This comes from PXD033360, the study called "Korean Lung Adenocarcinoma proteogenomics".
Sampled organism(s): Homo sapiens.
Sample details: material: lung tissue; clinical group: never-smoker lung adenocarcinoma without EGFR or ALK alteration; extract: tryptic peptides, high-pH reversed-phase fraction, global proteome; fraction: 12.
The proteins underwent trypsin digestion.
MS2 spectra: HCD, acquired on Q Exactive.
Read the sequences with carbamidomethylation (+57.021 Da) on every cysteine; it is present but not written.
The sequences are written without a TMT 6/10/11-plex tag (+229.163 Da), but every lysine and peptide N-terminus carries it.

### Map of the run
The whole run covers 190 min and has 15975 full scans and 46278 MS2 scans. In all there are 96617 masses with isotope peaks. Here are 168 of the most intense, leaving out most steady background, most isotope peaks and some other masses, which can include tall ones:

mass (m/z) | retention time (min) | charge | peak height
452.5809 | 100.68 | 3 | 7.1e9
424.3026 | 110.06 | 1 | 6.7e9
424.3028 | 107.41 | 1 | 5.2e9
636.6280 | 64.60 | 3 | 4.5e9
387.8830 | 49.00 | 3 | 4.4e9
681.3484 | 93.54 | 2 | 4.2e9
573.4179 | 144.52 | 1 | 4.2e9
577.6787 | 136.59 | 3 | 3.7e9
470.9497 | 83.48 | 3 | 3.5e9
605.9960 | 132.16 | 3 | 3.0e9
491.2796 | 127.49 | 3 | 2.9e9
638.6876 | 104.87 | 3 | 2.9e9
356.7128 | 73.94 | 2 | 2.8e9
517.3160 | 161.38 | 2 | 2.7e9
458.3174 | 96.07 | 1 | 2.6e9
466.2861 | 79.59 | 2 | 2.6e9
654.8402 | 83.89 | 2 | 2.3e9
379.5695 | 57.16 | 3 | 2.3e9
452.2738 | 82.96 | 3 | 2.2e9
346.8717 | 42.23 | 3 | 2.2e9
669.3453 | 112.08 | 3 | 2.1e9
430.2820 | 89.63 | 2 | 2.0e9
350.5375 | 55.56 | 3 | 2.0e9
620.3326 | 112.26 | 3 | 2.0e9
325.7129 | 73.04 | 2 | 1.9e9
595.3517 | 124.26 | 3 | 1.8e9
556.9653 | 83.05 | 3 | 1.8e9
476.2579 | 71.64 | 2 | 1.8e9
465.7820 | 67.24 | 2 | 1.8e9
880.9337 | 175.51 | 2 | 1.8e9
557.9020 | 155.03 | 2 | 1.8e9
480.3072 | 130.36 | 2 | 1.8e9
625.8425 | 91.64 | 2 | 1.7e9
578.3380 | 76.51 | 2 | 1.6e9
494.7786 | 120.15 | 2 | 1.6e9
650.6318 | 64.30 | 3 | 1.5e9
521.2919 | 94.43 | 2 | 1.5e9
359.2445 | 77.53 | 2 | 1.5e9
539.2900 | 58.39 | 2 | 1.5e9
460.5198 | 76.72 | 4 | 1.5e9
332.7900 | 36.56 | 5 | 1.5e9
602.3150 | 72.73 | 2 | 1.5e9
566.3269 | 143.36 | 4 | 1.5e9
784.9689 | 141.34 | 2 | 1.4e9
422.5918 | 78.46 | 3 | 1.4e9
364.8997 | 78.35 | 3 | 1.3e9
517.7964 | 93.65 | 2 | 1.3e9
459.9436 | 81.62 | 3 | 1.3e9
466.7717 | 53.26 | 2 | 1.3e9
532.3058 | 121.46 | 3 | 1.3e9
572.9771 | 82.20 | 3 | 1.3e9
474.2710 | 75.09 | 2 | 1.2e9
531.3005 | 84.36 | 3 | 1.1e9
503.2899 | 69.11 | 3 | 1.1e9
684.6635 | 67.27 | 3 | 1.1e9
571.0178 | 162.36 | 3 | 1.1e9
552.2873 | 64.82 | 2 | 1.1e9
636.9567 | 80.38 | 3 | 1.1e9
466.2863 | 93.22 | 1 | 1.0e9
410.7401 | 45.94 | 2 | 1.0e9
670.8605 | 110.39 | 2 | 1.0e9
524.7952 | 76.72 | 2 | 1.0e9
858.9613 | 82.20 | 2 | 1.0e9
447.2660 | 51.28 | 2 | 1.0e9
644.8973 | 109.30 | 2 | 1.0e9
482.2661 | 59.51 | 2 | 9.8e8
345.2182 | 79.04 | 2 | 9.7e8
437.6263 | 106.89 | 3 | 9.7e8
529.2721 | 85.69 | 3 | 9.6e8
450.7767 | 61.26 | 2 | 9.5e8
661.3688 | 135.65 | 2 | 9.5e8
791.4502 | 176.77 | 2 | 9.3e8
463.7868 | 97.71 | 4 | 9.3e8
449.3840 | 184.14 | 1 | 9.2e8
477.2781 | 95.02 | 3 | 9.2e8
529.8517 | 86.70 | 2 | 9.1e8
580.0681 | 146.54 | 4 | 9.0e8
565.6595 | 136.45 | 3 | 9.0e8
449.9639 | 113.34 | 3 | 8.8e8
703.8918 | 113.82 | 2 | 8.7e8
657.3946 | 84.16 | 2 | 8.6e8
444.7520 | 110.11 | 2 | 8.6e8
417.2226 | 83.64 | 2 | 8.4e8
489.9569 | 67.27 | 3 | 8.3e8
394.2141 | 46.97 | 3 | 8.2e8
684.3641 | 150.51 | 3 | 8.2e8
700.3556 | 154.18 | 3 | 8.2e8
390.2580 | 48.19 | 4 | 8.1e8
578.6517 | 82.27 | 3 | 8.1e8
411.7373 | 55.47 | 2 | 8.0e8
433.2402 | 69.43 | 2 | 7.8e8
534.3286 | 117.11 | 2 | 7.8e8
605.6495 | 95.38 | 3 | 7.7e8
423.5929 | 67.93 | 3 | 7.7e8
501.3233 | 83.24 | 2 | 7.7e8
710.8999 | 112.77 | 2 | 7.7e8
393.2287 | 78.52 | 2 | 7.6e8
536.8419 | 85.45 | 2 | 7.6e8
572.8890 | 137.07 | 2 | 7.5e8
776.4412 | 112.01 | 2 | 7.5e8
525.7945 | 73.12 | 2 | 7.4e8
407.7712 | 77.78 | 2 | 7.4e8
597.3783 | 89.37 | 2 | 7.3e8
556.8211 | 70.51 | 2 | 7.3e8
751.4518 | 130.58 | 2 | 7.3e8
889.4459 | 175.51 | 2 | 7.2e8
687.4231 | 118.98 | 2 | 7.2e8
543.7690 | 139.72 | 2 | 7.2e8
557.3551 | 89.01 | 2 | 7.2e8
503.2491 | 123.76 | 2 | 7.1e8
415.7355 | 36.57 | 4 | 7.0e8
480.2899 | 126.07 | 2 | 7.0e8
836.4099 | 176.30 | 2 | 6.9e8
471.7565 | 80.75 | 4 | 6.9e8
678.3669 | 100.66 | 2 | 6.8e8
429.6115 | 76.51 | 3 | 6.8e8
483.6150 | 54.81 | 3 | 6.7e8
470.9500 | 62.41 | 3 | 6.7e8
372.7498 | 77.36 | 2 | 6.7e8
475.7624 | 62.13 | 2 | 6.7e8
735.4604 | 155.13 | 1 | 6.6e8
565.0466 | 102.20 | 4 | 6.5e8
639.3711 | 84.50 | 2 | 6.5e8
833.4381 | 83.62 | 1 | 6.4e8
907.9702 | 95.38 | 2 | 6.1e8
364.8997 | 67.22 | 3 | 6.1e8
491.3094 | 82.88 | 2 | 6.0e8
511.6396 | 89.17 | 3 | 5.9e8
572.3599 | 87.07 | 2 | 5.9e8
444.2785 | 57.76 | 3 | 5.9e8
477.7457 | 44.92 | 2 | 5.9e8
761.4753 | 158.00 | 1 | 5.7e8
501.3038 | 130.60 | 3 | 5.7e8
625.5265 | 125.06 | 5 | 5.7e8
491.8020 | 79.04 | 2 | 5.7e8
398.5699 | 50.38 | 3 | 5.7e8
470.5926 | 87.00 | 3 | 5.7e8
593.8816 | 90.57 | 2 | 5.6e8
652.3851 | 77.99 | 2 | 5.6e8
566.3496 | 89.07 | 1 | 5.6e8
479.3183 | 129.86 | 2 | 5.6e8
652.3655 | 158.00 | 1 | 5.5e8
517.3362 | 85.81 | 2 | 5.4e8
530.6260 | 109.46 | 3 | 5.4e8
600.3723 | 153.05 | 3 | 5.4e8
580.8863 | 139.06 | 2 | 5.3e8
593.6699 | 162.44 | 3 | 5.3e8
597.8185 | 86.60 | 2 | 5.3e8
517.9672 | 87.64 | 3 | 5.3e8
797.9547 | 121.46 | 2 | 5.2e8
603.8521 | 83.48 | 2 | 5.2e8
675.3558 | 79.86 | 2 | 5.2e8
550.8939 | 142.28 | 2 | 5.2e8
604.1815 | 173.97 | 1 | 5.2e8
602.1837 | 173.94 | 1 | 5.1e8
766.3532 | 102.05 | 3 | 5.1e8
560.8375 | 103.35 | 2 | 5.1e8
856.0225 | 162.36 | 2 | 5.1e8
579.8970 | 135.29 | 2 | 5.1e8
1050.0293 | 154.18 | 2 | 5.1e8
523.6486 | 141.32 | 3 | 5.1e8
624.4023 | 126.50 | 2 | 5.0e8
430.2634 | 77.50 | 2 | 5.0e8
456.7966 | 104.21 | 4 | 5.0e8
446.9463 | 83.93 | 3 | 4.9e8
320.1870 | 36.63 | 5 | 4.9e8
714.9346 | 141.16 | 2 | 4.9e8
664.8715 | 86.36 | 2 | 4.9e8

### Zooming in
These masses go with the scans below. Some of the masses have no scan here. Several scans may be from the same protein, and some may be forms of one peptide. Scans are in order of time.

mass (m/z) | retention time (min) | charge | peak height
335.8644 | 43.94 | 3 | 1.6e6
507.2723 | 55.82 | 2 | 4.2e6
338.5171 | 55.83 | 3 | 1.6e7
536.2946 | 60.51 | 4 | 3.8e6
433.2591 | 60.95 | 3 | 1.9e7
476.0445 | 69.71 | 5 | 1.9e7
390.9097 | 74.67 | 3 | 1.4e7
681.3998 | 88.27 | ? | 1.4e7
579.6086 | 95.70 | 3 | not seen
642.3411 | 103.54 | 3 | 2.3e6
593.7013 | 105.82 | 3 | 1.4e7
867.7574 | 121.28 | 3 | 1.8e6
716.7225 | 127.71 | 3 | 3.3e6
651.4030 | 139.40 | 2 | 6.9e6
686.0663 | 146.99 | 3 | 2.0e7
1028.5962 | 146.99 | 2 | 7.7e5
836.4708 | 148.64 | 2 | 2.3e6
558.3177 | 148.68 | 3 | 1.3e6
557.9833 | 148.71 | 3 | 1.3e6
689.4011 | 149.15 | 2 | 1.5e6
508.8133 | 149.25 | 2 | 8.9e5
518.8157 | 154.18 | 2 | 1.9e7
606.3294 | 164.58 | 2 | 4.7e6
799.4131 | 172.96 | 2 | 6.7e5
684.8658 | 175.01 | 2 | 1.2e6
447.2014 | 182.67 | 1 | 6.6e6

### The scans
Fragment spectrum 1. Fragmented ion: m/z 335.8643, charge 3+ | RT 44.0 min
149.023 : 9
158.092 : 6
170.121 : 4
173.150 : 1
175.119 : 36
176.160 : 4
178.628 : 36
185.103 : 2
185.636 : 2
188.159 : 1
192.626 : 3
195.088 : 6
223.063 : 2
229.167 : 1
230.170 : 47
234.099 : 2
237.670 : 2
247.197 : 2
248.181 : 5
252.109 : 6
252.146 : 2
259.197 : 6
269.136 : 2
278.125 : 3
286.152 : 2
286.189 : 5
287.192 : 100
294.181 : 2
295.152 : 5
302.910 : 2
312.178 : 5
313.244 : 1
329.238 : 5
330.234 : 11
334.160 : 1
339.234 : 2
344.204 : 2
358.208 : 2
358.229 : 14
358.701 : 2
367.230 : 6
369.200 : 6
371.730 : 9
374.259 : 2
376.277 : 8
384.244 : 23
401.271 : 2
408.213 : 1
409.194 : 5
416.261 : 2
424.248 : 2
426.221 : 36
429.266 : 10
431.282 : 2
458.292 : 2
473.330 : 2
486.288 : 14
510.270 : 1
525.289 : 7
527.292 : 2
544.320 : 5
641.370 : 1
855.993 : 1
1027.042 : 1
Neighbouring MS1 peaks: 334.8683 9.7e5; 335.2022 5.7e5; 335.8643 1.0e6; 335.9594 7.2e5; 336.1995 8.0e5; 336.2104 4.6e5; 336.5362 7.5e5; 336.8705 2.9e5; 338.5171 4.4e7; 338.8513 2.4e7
Peak identities: 158.09 (y1-NH3) | 175.12 (y1) | 185.10 (y3^2) | 195.09 (internal GH) | 230.17 (whole tag) | 252.11 (internal GGH) | 259.20 (a1) | 287.19 (b1) | 294.18 (internal PPV) | 295.15 (y2-NH3) | 312.18 (y2) | 369.20 (y3) | 384.24 (b2) | 408.21 (y4-H2O) | 409.19 (y4-NH3) | 426.22 (y4) | 525.29 (y5)
Matches:
1. GPPVGGHR - 99%
Source protein: Heterogeneous nuclear ribonucleoprotein L (HNRNPL, P14866)

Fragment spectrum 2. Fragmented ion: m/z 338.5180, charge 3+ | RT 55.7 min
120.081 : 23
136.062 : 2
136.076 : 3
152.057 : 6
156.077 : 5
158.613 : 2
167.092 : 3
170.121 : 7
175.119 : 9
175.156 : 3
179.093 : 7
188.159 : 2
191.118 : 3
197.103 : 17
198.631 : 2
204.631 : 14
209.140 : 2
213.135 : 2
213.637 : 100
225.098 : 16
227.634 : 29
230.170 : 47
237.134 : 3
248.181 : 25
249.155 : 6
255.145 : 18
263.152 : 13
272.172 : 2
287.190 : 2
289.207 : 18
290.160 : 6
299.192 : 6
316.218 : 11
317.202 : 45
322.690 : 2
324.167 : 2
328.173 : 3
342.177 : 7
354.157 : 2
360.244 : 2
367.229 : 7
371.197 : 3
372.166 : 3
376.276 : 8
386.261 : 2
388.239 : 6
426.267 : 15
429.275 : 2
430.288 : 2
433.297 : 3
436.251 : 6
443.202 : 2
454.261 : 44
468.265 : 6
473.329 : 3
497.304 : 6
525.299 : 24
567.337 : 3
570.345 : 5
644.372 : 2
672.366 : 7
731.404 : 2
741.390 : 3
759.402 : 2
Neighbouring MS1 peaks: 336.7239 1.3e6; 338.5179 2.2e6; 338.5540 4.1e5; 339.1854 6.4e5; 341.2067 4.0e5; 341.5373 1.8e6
Peak identities: 120.08 (immonium F) | 197.10 (internal SH-CO) | 225.10 (internal SH) | 227.63 (b2^2) | 230.17 (whole tag) | 237.13 (y2-H2O) | 255.15 (y2) | 263.15 (b3^2) | 289.21 (a1) | 317.20 (b1) | 324.17 (y3-H2O) | 342.18 (y3) | 354.16 (internal FSH-H2O) | 371.20 (b5-H2O^2) | 372.17 (internal FSH) | 426.27 (a2) | 436.25 (b2-H2O) | 443.20 (internal HAFS) | 454.26 (b2) | 497.30 (a3) | 525.30 (b3) | 644.37 (a4) | 672.37 (b4) | 731.40 (a5) | 741.39 (b5-H2O) | 759.40 (b5)
Matches:
1. SHAFSHV - 95%
Source protein: PDZ and LIM domain protein 7 (PDLIM7, Q9NR12)

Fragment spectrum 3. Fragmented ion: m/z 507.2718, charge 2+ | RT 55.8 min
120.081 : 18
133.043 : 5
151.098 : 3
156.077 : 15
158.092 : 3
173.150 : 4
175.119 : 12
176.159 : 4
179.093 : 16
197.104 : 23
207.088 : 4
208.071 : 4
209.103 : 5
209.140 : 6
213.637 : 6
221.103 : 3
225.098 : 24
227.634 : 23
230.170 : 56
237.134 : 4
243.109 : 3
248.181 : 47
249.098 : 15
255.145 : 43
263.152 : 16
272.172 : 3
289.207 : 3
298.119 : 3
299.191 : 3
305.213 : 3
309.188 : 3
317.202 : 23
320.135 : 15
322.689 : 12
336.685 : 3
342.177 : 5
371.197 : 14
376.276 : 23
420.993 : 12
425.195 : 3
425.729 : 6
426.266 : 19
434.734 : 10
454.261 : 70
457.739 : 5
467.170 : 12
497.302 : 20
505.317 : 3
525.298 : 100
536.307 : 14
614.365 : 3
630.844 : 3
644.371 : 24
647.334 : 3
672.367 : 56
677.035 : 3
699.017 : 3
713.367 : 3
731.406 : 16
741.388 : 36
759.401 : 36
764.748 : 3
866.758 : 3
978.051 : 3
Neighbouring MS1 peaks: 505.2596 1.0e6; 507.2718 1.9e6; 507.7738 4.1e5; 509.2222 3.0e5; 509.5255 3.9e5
The same neutral mass as scan 2, in a different charge state and at about the same time. Shared peaks include that scan's b1, b2, b3, b4, b5, y2 and y3.
Peak identities: 120.08 (immonium F) | 197.10 (internal SH-CO) | 207.09 (internal SH-H2O) | 209.10 (internal HA) | 225.10 (internal SH) | 230.17 (whole tag) | 237.13 (y2-H2O) | 255.15 (y2) | 289.21 (a1) | 317.20 (b1) | 336.69 (b4^2) | 342.18 (y3) | 371.20 (b5-H2O^2) | 426.27 (a2) | 454.26 (b2) | 497.30 (a3) | 525.30 (b3) | 644.37 (a4) | 672.37 (b4) | 731.41 (a5) | 741.39 (b5-H2O) | 759.40 (b5)
Matches:
1. SHAFSHV - 90%
Source protein: PDZ and LIM domain protein 7 (PDLIM7, Q9NR12)

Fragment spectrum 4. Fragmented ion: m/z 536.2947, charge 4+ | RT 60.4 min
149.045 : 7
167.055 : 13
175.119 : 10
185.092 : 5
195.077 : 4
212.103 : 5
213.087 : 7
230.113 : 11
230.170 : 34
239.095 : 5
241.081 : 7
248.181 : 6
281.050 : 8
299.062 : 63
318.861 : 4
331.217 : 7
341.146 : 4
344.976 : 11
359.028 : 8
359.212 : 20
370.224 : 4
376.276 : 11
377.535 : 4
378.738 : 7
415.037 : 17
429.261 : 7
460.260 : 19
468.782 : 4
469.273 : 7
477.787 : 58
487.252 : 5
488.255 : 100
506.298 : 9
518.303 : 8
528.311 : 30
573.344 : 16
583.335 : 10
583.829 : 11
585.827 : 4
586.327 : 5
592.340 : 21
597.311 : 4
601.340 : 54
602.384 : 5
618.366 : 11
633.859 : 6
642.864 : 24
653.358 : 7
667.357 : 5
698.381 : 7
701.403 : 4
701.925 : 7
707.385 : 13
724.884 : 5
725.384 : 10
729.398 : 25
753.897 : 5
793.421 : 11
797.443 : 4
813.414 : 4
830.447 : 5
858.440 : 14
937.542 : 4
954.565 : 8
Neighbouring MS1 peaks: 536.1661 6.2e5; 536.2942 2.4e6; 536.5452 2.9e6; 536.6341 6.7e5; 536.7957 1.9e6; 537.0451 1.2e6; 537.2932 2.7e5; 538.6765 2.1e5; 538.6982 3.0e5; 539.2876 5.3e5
Peak identities: 212.10 (internal TQ-H2O) | 230.11 (internal TQ) | 230.17 (whole tag) | 318.86 (y6^3) | 331.22 (a1) | 359.21 (b1) | 370.22 (y4-NH3^2) | 376.28 (y1) | 378.74 (y4^2) | 429.26 (y5^2) | 460.26 (a2) | 468.78 (y6-H2O^2) | 469.27 (y6-NH3^2) | 477.79 (y6^2) | 488.26 (b2) | 528.31 (y7^2) | 573.34 (a3) | 583.34 (b3-H2O) | 583.83 (y8-NH3^2) | 592.34 (y8^2) | 601.34 (b3) | 602.38 (y3-NH3) | 633.86 (y9-H2O^2) | 642.86 (y9^2) | 698.38 (y10-H2O^2) | 701.40 (a4) | 707.39 (y10^2) | 729.40 (b4) | 830.45 (a5) | 858.44 (b5) | 937.54 (y6-NH3) | 954.57 (y6)
Matches:
1. EEIQETQTPTHSRK - 99%
Source protein: MKI67 FHA domain-interacting nucleolar phosphoprotein (NIFK, Q9BYG3)

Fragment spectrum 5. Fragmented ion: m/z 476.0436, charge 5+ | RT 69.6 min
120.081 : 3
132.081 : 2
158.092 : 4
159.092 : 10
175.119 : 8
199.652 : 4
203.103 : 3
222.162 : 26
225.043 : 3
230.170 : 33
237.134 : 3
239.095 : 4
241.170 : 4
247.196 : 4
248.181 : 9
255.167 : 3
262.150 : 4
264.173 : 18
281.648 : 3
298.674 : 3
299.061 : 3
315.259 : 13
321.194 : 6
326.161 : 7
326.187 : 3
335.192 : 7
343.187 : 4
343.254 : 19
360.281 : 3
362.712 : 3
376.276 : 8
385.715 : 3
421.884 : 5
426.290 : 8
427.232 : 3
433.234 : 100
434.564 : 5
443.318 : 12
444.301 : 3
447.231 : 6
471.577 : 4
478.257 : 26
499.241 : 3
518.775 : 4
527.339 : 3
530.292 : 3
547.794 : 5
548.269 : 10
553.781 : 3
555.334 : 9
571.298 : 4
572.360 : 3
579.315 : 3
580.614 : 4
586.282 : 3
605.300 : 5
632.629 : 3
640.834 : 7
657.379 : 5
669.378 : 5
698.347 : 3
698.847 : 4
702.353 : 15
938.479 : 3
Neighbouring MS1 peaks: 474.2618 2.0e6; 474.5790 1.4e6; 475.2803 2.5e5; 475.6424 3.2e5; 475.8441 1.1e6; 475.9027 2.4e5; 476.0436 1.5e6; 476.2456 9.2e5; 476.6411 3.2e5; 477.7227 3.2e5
Peak identities: 158.09 (y1-NH3) | 159.09 (immonium W) | 175.12 (y1) | 230.17 (whole tag) | 262.15 (y2) | 315.26 (a1) | 343.19 (internal WR) | 343.25 (b1) | 426.29 (b2-CH4SO) | 433.23 (y11^3) | 447.23 (y4) | 471.58 (y12^3) | 478.26 (y9^2) | 547.79 (y10-NH3^2) | 555.33 (b3-CH4SO) | 586.28 (y15^3) | 605.30 (y6) | 640.83 (y11-NH3^2) | 669.38 (b4-CH4SO) | 698.35 (y12-NH3^2) | 698.85 (y12-NH3^2 M+1) | 702.35 (y7) | 938.48 (y9-NH3)
Matches:
1. LM[Oxidation]ENTEDWRPRPGTGQSR picked at isotope +1 - 80%
2. LMENTEDW[Oxidation]RPRPGTGQSR picked at isotope +1 - 10%
Same sequence; the site is what is uncertain.
Source protein: PDZ and LIM domain protein 7 (PDLIM7, Q9NR12)

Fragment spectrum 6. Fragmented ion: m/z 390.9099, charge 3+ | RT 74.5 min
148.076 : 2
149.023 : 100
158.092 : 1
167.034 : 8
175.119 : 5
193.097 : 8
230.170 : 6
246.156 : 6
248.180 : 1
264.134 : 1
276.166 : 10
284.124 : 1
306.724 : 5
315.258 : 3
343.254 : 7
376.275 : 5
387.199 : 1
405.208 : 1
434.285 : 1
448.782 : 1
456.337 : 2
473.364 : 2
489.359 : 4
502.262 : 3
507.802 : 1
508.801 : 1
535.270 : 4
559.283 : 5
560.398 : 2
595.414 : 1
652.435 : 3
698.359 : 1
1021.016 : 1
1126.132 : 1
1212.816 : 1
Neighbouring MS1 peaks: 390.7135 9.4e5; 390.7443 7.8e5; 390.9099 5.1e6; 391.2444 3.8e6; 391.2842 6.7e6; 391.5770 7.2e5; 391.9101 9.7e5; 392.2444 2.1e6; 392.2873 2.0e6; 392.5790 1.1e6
Peak identities: 158.09 (y1-NH3) | 175.12 (y1) | 230.17 (whole tag) | 276.17 (y2) | 284.12 (internal GPE) | 306.72 (b3^2) | 315.26 (a1) | 343.25 (b1) | 387.20 (y3-H2O) | 405.21 (y3) | 456.34 (b2) | 502.26 (y4) | 559.28 (y5) | 595.41 (b3-NH3) | 652.44 (b4-NH3) | 698.36 (y6-NH3)
Matches:
1. LLRGPETR - 99%
Source protein: Nuclear factor NF-kappa-B p100 subunit (NFKB2, Q00653)

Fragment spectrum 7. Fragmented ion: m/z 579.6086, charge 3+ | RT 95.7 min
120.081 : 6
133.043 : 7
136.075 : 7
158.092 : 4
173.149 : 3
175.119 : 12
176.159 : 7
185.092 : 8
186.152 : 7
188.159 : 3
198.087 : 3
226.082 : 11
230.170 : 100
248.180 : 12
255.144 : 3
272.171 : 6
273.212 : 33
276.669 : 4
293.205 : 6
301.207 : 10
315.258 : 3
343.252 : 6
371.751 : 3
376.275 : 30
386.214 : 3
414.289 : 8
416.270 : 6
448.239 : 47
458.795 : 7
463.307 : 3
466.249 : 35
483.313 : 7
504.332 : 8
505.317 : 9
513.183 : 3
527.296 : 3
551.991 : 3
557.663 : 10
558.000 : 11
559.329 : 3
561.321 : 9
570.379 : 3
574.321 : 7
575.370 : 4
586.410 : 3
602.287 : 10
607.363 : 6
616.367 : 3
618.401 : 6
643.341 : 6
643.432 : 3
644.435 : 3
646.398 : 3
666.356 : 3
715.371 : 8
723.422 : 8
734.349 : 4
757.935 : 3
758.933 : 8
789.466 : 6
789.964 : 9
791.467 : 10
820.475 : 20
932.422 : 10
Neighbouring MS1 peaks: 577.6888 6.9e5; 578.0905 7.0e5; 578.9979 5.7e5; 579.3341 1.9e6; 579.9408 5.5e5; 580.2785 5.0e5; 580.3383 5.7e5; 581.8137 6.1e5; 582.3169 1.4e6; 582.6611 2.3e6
Peak identities: 133.04 (immonium C(cam)) | 158.09 (y1-NH3) | 175.12 (y1) | 230.17 (whole tag) | 255.14 (y2-NH3) | 272.17 (y2) | 273.21 (a1) | 301.21 (b1) | 386.21 (y3) | 414.29 (b2) | 574.32 (b3) | 602.29 (y5) | 715.37 (y6) | 734.35 (b4) | 932.42 (y8)
Matches:
1. ALCCAGCLSENPR - 99%
Source protein: TNF receptor-associated factor 1 (TRAF1, Q13077)

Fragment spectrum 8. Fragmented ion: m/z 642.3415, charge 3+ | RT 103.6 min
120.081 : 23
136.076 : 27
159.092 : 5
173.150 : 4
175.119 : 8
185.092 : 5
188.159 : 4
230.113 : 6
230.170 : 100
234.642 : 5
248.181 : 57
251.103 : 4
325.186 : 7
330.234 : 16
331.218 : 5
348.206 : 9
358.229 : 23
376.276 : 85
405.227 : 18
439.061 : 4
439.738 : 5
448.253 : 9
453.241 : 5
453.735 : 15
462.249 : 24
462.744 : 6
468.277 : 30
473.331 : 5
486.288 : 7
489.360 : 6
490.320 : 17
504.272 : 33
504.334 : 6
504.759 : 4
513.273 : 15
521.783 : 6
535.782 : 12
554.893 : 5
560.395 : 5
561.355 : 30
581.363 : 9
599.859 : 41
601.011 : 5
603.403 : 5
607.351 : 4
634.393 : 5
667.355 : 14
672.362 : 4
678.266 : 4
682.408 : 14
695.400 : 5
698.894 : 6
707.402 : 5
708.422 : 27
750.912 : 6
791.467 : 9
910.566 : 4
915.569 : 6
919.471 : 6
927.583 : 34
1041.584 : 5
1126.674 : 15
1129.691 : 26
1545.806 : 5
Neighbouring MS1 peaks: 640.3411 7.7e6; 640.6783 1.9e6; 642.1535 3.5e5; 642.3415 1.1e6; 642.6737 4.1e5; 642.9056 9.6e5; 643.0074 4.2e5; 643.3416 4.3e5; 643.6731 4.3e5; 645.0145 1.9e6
Peak identities: 120.08 (immonium F) | 230.17 (whole tag) | 234.64 (b2^2) | 331.22 (b1) | 348.21 (b4^2) | 376.28 (y1) | 405.23 (b5^2) | 453.24 (b6-H2O^2) | 453.74 (b6-NH3^2) | 462.25 (b6^2) | 468.28 (b2) | 504.33 (y2) | 535.78 (b7^2) | 561.36 (y3) | 581.36 (b3) | 695.40 (b4) | 708.42 (y4) | 791.47 (y5-CH4SO)
Matches:
1. THLNNNFM[Oxidation]FGQK - 99%
Source protein: Heterogeneous nuclear ribonucleoprotein L (HNRNPL, P14866)

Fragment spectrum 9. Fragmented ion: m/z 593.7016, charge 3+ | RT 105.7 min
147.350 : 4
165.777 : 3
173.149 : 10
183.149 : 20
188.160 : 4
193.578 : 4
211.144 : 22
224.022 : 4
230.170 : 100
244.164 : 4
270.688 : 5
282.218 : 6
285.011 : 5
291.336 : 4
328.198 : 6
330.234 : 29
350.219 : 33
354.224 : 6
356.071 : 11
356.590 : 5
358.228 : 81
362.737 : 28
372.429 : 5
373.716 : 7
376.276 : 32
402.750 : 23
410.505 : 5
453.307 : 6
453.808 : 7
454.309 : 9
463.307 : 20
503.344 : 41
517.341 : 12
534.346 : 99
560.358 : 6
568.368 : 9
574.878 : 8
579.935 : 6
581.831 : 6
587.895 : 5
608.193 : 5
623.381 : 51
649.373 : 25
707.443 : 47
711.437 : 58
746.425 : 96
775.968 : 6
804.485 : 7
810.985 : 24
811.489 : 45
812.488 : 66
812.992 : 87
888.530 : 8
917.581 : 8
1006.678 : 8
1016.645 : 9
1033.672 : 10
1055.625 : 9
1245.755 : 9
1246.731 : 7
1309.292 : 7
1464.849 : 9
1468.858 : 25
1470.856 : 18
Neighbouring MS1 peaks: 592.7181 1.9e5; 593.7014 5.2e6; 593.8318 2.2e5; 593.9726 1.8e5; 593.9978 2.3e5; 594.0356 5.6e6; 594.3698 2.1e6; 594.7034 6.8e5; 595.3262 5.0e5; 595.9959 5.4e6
Peak identities: 183.15 (internal PL-CO) | 211.14 (internal PL) | 230.17 (whole tag) | 330.23 (a1) | 354.22 (b4-NH3^2) | 358.23 (b1) | 362.74 (b4^2) | 373.72 (y5^2) | 376.28 (y1) | 402.75 (b5-NH3^2) | 463.31 (y2) | 517.34 (b7^2) | 534.35 (y3) | 568.37 (b3) | 623.38 (b9^2) | 649.37 (y4) | 707.44 (b4-NH3) | 711.44 (y11^2) | 746.43 (y5) | 917.58 (b6-NH3) | 1016.65 (b7-NH3) | 1033.67 (b7) | 1055.63 (y8) | 1245.76 (b9)
Matches:
1. QPLRPLVPDASK - 99%
Source protein: PDZ and LIM domain protein 7 (PDLIM7, Q9NR12)

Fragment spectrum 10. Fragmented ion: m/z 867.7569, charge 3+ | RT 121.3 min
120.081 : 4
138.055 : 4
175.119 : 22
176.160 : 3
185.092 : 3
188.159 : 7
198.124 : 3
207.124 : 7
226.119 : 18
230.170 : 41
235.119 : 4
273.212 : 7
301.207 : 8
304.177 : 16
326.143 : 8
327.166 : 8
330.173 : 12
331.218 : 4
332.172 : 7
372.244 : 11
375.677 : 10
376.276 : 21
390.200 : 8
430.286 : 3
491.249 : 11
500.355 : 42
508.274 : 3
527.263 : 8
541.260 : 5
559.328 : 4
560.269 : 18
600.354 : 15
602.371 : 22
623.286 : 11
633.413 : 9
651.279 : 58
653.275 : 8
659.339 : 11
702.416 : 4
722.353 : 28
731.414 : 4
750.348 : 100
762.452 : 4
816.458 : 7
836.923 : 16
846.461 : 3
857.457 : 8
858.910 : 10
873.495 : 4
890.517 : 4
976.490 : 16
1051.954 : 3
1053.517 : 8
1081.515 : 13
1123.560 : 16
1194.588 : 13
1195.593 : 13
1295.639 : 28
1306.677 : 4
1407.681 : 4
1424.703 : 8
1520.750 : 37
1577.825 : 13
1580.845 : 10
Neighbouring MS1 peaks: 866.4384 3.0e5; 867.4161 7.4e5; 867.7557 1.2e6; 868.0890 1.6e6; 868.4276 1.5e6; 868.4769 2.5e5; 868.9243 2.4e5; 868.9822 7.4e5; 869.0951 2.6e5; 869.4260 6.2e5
Peak identities: 120.08 (immonium F) | 175.12 (y1) | 198.12 (internal PQ-CO) | 207.12 (internal PH-CO) | 226.12 (internal PQ) | 230.17 (whole tag) | 235.12 (internal PH) | 327.17 (internal PQT) | 332.17 (internal PPH) | 390.20 (b1) | 491.25 (b2) | 500.36 (y4) | 541.26 (b7^2) | 623.29 (a3) | 651.28 (b3) | 702.42 (y6) | 722.35 (a4) | 750.35 (b4) | 816.46 (y7) | 976.49 (y8) | 1053.52 (a7) | 1081.52 (b7) | 1123.56 (y9) | 1194.59 (y10) | 1195.59 (y10 M+1) | 1295.64 (y11) | 1407.68 (b10) | 1520.75 (y13)
Matches:
1. CTCVPPHPQTAFCNSDLVIR - 99%
Source protein: Metalloproteinase inhibitor 1 (TIMP1, P01033)

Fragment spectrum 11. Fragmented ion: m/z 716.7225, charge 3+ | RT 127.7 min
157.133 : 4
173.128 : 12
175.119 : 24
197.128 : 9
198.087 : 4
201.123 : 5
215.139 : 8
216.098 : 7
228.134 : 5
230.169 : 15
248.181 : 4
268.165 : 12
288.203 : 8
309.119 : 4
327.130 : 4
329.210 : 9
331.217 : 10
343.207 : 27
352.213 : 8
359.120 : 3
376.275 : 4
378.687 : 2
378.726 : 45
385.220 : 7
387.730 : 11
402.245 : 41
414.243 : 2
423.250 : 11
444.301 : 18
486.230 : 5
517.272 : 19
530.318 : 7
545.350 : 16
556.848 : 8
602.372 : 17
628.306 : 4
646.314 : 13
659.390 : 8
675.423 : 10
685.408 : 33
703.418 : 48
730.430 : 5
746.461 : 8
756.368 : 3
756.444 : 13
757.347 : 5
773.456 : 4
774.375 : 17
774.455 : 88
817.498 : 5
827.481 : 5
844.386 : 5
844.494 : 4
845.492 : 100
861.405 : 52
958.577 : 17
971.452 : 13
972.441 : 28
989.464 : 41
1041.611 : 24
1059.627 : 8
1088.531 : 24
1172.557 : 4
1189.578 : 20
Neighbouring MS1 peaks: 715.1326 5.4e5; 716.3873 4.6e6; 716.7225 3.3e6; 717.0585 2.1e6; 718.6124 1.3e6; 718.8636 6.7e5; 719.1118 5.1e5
Peak identities: none made
Matches: none found

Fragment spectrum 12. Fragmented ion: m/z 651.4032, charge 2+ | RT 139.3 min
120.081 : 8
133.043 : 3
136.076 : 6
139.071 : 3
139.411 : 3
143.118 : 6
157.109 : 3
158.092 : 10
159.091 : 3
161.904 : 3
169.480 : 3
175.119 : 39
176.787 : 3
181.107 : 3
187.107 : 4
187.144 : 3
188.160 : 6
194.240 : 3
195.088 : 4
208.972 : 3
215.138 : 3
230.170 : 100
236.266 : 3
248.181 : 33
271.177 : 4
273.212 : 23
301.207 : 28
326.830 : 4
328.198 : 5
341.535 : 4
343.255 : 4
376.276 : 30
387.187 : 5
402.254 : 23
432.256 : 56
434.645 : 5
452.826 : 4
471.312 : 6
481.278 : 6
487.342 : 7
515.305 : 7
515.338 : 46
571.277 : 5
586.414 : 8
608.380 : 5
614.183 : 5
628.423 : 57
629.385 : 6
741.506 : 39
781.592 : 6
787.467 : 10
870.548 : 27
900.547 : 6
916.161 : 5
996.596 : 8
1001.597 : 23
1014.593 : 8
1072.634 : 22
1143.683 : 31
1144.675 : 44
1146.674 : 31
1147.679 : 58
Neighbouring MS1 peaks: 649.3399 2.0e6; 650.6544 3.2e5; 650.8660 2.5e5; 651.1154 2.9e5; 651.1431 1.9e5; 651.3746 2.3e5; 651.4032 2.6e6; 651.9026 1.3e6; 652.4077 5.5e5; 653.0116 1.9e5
Peak identities: 157.11 (y1-H2O) | 158.09 (y1-NH3) | 175.12 (y1) | 187.14 (internal TL-CO) | 215.14 (internal TL) | 230.17 (whole tag) | 271.18 (y2-NH3) | 273.21 (a1) | 301.21 (b1) | 328.20 (y3-NH3) | 387.19 (internal LESG) | 402.25 (b2) | 432.26 (y4) | 487.34 (a3) | 515.34 (b3) | 628.42 (b4) | 741.51 (b5) | 787.47 (y7) | 870.55 (b6) | 900.55 (y8) | 996.60 (b8-H2O) | 1001.60 (y9) | 1014.59 (b8)
Matches:
1. ATLLLESGIR - 99%
Source protein: Ribosome quality control complex subunit NEMF (NEMF, O60524)

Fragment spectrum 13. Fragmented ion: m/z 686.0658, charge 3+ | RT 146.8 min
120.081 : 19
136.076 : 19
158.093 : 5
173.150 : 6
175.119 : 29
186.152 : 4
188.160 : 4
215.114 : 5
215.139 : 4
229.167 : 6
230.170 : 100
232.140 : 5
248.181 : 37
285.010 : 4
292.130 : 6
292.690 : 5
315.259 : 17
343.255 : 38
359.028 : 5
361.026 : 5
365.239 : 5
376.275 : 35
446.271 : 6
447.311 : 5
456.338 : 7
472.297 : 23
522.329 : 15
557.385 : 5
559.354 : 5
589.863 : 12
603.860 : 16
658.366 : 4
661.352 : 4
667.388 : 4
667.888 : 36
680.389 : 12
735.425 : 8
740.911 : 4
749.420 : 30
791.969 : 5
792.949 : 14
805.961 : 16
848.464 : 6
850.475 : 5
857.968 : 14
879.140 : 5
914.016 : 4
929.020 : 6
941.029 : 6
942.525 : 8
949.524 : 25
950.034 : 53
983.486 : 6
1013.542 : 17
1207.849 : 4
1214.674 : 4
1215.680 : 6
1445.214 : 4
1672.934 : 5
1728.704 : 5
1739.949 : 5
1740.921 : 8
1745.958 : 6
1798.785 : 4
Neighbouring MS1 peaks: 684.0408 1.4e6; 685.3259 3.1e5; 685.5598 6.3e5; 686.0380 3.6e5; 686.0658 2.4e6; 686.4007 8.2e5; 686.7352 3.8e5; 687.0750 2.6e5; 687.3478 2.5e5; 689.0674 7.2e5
Peak identities: 136.08 (immonium Y) | 158.09 (y1-NH3) | 175.12 (y1) | 215.11 (y2-NH3) | 215.14 (internal LT) | 230.17 (whole tag) | 232.14 (y2) | 292.13 (internal YQ) | 315.26 (a1) | 343.26 (b1) | 446.27 (y4) | 472.30 (b2) | 522.33 (b5^2) | 559.35 (y5) | 603.86 (b6^2) | 667.89 (b7^2) | 680.39 (precursor-NH3^3) | 735.43 (internal VN[Deamidated]KY) | 740.91 (b8-NH3^2) | 749.42 (b8^2) | 792.95 (y11^2) | 805.96 (b9^2) | 848.46 (y12-H2O^2) | 850.48 (y7) | 1013.54 (y8)
Matches:
1. LEVN[Deamidated]KYQYLLTGR - 95%
Source protein: Metalloproteinase inhibitor 3 (TIMP3, P35625)

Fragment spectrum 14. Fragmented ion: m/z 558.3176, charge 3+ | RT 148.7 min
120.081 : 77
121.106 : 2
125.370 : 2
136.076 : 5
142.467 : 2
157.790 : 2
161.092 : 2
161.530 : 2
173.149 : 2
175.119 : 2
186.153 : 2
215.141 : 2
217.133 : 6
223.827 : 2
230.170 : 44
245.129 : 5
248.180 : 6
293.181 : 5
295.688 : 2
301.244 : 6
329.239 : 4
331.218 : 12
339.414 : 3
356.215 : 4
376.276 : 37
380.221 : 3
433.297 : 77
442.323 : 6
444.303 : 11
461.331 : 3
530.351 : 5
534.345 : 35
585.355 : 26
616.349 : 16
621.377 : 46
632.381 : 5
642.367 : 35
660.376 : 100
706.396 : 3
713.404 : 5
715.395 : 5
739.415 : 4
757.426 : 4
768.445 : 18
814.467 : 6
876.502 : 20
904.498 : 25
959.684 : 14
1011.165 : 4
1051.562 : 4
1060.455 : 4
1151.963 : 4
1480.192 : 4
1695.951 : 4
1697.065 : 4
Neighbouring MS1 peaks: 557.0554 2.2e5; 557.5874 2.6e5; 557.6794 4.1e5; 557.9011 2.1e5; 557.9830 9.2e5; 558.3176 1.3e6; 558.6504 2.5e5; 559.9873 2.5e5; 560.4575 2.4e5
Peak identities: 120.08 (immonium F) | 217.13 (internal PF-CO) | 230.17 (whole tag) | 245.13 (internal PF) | 331.22 (b1) | 376.28 (y1) | 433.30 (y2) | 444.30 (b2) | 534.35 (y3) | 621.38 (y4) | 632.38 (a4) | 642.37 (b4-H2O) | 660.38 (b4) | 739.42 (b5-H2O) | 757.43 (b5) | 768.45 (y5) | 876.50 (a6) | 904.50 (b6) | 1051.56 (b7)
Matches:
1. TLDTPFFSTGK picked at isotope +1 - 99%
Source protein: Centromere protein C (CENPC, Q03188)

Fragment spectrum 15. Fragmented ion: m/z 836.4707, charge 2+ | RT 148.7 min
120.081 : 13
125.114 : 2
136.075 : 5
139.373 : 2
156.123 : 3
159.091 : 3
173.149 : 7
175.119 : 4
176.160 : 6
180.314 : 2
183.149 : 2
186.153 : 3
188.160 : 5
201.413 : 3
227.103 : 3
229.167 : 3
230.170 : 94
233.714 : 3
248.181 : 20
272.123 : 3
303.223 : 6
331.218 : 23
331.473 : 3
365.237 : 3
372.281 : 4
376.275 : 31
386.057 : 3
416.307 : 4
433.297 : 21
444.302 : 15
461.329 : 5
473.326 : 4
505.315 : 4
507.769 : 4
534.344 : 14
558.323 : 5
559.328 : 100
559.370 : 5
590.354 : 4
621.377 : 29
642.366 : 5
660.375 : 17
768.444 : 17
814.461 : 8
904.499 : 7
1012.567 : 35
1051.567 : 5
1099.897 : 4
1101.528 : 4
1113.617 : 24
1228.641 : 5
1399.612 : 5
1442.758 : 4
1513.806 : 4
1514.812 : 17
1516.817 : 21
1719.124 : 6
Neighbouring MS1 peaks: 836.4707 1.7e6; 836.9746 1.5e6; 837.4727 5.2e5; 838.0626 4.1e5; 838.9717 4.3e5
Peak identities: 120.08 (immonium F) | 230.17 (whole tag) | 303.22 (a1) | 331.22 (b1) | 376.28 (y1) | 416.31 (a2) | 433.30 (y2) | 444.30 (b2) | 534.34 (y3) | 559.33 (b3) | 621.38 (y4) | 642.37 (b4-H2O) | 660.38 (b4) | 768.44 (y5) | 904.50 (b6) | 1012.57 (y7) | 1051.57 (b7) | 1113.62 (y8) | 1228.64 (y9)
Matches:
1. TLDTPFFSTGK - 99%
Source protein: Centromere protein C (CENPC, Q03188)

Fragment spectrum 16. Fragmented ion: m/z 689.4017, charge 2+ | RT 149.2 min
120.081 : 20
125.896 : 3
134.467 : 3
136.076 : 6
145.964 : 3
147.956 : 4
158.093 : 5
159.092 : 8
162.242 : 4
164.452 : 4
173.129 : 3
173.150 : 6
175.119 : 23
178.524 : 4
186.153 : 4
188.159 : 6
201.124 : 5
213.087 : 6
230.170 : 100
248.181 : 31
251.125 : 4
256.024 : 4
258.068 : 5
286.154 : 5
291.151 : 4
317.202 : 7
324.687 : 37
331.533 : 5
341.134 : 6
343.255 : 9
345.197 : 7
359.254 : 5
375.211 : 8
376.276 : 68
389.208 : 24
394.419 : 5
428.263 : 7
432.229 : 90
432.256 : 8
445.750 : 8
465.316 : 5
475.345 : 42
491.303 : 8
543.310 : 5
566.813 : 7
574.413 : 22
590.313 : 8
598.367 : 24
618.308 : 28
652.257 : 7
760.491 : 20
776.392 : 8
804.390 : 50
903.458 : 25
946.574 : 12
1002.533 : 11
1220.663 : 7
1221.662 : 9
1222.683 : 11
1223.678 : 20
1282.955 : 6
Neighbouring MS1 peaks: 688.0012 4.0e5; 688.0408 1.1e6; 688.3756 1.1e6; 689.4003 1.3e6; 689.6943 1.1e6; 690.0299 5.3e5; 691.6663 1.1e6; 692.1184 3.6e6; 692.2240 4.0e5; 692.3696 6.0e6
Peak identities: 159.09 (immonium W) | 230.17 (whole tag) | 286.15 (internal WV) | 317.20 (b1) | 359.25 (y1-NH3) | 376.28 (y1) | 432.23 (b2) | 475.35 (y2) | 574.41 (y3) | 590.31 (a3) | 618.31 (b3) | 760.49 (y4) | 776.39 (a4) | 804.39 (b4) | 903.46 (b5) | 946.57 (y5) | 1002.53 (b6)
Matches:
1. SDWWVVK - 99%
Source protein: Centromere protein C (CENPC, Q03188)

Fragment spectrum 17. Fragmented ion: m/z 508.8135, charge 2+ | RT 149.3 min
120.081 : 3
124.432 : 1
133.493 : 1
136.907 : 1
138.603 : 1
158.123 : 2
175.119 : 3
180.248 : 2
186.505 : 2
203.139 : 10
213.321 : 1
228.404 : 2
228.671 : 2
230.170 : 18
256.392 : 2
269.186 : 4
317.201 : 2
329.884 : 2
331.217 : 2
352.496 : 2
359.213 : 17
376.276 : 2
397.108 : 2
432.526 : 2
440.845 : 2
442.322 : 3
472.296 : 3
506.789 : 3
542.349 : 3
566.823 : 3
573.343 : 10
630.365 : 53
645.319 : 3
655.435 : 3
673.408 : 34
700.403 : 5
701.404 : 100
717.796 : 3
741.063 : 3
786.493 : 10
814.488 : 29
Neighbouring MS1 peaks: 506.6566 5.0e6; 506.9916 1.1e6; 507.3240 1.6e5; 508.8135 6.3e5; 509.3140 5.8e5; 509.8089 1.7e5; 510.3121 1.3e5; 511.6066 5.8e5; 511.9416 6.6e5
Peak identities: 203.14 (y2) | 230.17 (whole tag) | 331.22 (a1) | 359.21 (b1) | 472.30 (b2) | 573.34 (b3) | 630.37 (b4) | 673.41 (a5) | 701.40 (b5) | 786.49 (a6) | 814.49 (b6)
Matches:
1. ELTGALIA - 98%
Source protein: Nuclear pore complex protein Nup155 (NUP155, O75694)

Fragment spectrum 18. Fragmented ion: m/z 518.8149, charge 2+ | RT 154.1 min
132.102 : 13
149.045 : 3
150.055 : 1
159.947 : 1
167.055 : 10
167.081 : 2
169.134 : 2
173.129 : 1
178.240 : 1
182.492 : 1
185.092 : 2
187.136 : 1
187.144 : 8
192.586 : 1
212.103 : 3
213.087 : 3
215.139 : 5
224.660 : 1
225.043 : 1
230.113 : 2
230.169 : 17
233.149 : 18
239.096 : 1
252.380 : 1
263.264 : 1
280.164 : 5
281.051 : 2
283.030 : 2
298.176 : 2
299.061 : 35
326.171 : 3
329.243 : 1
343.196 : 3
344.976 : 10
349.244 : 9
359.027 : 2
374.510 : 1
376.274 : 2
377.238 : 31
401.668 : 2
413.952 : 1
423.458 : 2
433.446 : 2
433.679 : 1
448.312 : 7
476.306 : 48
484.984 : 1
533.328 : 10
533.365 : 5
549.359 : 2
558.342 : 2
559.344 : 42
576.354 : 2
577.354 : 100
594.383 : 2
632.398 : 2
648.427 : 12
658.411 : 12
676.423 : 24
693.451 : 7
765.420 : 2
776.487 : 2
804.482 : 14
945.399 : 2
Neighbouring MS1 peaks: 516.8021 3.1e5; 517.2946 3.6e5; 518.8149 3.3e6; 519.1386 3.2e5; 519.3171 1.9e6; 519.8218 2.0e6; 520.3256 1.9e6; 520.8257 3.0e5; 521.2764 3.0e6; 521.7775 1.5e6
Peak identities: 132.10 (y1) | 212.10 (internal QT-H2O) | 215.14 (y2-H2O) | 230.11 (internal QT) | 230.17 (whole tag) | 233.15 (y2) | 343.20 (y3-H2O) | 349.24 (a1) | 377.24 (b1) | 448.31 (a2) | 476.31 (b2) | 549.36 (a3) | 559.34 (b3-H2O) | 577.35 (b3) | 648.43 (a4) | 658.41 (b4-H2O) | 676.42 (b4) | 776.49 (a5) | 804.48 (b5)
Matches:
1. FVTVQTI - 99%
Source protein: Aspartate aminotransferase, mitochondrial (GOT2, P00505)

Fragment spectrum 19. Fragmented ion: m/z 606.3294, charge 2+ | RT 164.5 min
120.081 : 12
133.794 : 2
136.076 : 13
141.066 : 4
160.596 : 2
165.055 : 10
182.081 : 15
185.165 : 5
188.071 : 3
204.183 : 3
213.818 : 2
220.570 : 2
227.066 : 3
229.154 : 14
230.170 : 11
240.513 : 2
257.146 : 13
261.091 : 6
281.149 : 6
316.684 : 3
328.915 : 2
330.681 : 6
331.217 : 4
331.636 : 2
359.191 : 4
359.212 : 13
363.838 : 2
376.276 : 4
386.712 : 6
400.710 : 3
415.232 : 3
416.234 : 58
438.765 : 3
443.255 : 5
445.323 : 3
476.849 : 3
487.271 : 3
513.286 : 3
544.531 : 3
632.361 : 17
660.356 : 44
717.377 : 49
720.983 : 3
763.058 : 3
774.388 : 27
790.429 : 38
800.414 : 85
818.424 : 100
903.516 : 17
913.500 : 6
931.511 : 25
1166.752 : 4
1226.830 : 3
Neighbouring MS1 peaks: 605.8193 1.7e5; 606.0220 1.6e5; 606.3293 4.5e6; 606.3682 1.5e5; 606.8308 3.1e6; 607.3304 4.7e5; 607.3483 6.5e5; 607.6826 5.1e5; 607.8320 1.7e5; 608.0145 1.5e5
Peak identities: 120.08 (immonium F) | 136.08 (immonium Y) | 182.08 (y1) | 230.17 (whole tag) | 281.15 (y2) | 331.22 (a1) | 359.21 (b1) | 416.23 (b2) | 513.29 (b3) | 632.36 (a4) | 660.36 (b4) | 717.38 (b5) | 790.43 (a6) | 800.41 (b6-H2O) | 818.42 (b6) | 903.52 (a7) | 913.50 (b7-H2O) | 931.51 (b7)
Matches:
1. EGPFGTLVY - 99%
Source protein: Metalloproteinase inhibitor 3 (TIMP3, P35625)

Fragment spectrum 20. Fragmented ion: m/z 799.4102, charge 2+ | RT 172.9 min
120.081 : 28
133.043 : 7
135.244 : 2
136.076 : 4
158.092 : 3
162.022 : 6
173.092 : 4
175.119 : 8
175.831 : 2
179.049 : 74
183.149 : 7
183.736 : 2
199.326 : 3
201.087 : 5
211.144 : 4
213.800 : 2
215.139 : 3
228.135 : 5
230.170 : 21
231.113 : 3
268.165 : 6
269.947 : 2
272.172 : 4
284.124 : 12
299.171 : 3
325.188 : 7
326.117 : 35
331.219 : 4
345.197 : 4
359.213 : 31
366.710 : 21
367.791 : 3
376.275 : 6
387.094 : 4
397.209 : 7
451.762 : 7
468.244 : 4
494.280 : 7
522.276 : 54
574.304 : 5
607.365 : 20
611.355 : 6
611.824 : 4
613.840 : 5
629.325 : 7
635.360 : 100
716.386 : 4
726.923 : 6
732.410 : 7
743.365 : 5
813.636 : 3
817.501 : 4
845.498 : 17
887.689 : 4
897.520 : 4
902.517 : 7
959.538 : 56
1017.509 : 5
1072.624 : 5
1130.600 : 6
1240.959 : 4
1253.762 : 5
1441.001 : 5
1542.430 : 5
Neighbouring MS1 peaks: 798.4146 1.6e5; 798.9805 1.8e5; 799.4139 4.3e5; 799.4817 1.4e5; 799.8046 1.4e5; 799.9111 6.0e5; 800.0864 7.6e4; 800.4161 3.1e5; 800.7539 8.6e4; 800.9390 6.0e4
Peak identities: 120.08 (immonium F) | 133.04 (immonium C(cam)) | 136.08 (immonium Y) | 173.09 (internal AE-CO) | 179.05 (y1) | 183.15 (internal LP-CO) | 201.09 (internal AE) | 211.14 (internal LP) | 228.14 (internal IGG) | 230.17 (whole tag) | 268.17 (internal PIG) | 299.17 (internal GGLA) | 325.19 (internal PIGG) | 326.12 (y2) | 331.22 (a1) | 359.21 (b1) | 494.28 (a2) | 522.28 (b2) | 607.37 (a3) | 635.36 (b3) | 732.41 (b4) | 817.50 (a5) | 845.50 (b5) | 902.52 (b6) | 959.54 (b7) | 1072.62 (b8)
Matches:
1. EYLPIGGLAEFC - 99%
Source protein: Aspartate aminotransferase, mitochondrial (GOT2, P00505)

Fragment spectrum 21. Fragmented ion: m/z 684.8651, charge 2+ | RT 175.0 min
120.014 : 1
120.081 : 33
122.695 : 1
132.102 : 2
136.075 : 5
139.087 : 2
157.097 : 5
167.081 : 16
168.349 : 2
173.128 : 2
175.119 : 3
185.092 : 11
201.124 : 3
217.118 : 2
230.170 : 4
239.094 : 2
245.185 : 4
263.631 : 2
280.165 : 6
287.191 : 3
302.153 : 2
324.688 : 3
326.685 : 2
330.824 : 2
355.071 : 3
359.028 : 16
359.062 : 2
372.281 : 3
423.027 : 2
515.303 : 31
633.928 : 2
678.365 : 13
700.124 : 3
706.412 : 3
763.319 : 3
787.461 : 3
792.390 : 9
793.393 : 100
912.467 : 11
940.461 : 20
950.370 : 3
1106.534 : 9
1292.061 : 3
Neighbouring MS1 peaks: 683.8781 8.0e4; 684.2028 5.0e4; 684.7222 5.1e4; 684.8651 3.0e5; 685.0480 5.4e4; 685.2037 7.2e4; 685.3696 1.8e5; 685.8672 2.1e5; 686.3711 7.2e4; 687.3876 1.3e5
Peak identities: 120.08 (immonium F) | 132.10 (y1) | 136.08 (immonium Y) | 157.10 (internal PS-CO) | 167.08 (internal PS-H2O) | 173.13 (internal SL-CO) | 185.09 (internal PS) | 201.12 (internal SL) | 230.17 (whole tag) | 245.19 (y2) | 287.19 (b1) | 372.28 (a2) | 515.30 (b3) | 678.37 (b4) | 793.39 (b5) | 912.47 (a6) | 940.46 (b6) | 1106.53 (b8-H2O)
Matches:
1. GIDYDFPSLI - 99%
Source protein: MKI67 FHA domain-interacting nucleolar phosphoprotein (NIFK, Q9BYG3)

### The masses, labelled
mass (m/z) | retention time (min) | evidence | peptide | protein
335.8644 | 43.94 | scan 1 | GPPVGGHR | HNRNPL
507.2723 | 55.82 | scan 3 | SHAFSHV | PDLIM7
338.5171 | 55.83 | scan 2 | SHAFSHV | PDLIM7
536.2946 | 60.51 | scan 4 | EEIQETQTPTHSRK | NIFK
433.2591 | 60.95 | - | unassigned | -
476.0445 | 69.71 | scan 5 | LM[Oxidation]ENTEDWRPRPGTGQSR picked at isotope +1 (site uncertain) | PDLIM7
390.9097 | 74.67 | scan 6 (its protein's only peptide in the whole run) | LLRGPETR | NFKB2 (rests on one peptide)
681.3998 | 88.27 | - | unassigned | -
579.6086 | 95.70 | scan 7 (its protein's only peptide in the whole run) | ALCCAGCLSENPR | TRAF1 (rests on one peptide)
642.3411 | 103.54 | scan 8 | THLNNNFM[Oxidation]FGQK | HNRNPL
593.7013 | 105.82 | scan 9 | QPLRPLVPDASK | PDLIM7
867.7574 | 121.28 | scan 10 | CTCVPPHPQTAFCNSDLVIR | TIMP1
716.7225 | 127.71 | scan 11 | unassigned | -
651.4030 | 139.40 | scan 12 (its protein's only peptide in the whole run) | ATLLLESGIR | NEMF (rests on one peptide)
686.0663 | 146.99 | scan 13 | LEVN[Deamidated]KYQYLLTGR | TIMP3
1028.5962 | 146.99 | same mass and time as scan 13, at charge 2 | LEVN[Deamidated]KYQYLLTGR | TIMP3
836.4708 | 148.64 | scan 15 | TLDTPFFSTGK | CENPC
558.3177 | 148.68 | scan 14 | TLDTPFFSTGK picked at isotope +1 | CENPC
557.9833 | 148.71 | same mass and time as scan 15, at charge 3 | TLDTPFFSTGK | CENPC
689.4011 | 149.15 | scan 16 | SDWWVVK | CENPC
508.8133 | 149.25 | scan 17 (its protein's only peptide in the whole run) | ELTGALIA | NUP155 (rests on one peptide)
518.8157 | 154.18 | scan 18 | FVTVQTI | GOT2
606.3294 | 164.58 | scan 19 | EGPFGTLVY | TIMP3
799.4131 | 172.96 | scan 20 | EYLPIGGLAEFC | GOT2
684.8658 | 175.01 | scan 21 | GIDYDFPSLI | NIFK
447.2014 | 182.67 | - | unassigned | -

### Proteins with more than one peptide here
- Scans 1 and 8: 2 peptides of Heterogeneous nuclear ribonucleoprotein L (HNRNPL, P14866). These scans cover residues 346-353 and 437-448 of its 589 residues.
- Scans 2, 3, 5 and 9: 3 peptides of PDZ and LIM domain protein 7 (PDLIM7, Q9NR12). These scans cover residues 134-145, 148-165 and 451-457 of its 457 residues.
- Scans 4 and 21: 2 peptides of MKI67 FHA domain-interacting nucleolar phosphoprotein (NIFK, Q9BYG3). These scans cover residues 180-189 and 272-285 of its 293 residues.
- Scans 13 and 19: 2 peptides of Metalloproteinase inhibitor 3 (TIMP3, P35625). These scans cover residues 54-62 and 95-107 of its 211 residues.
- Scans 14, 15 and 16: 2 peptides of Centromere protein C (CENPC, Q03188). These scans cover residues 528-534 and 861-871 of its 943 residues.
- Scans 18 and 20: 2 peptides of Aspartate aminotransferase, mitochondrial (GOT2, P00505). These scans cover residues 95-106 and 126-132 of its 430 residues.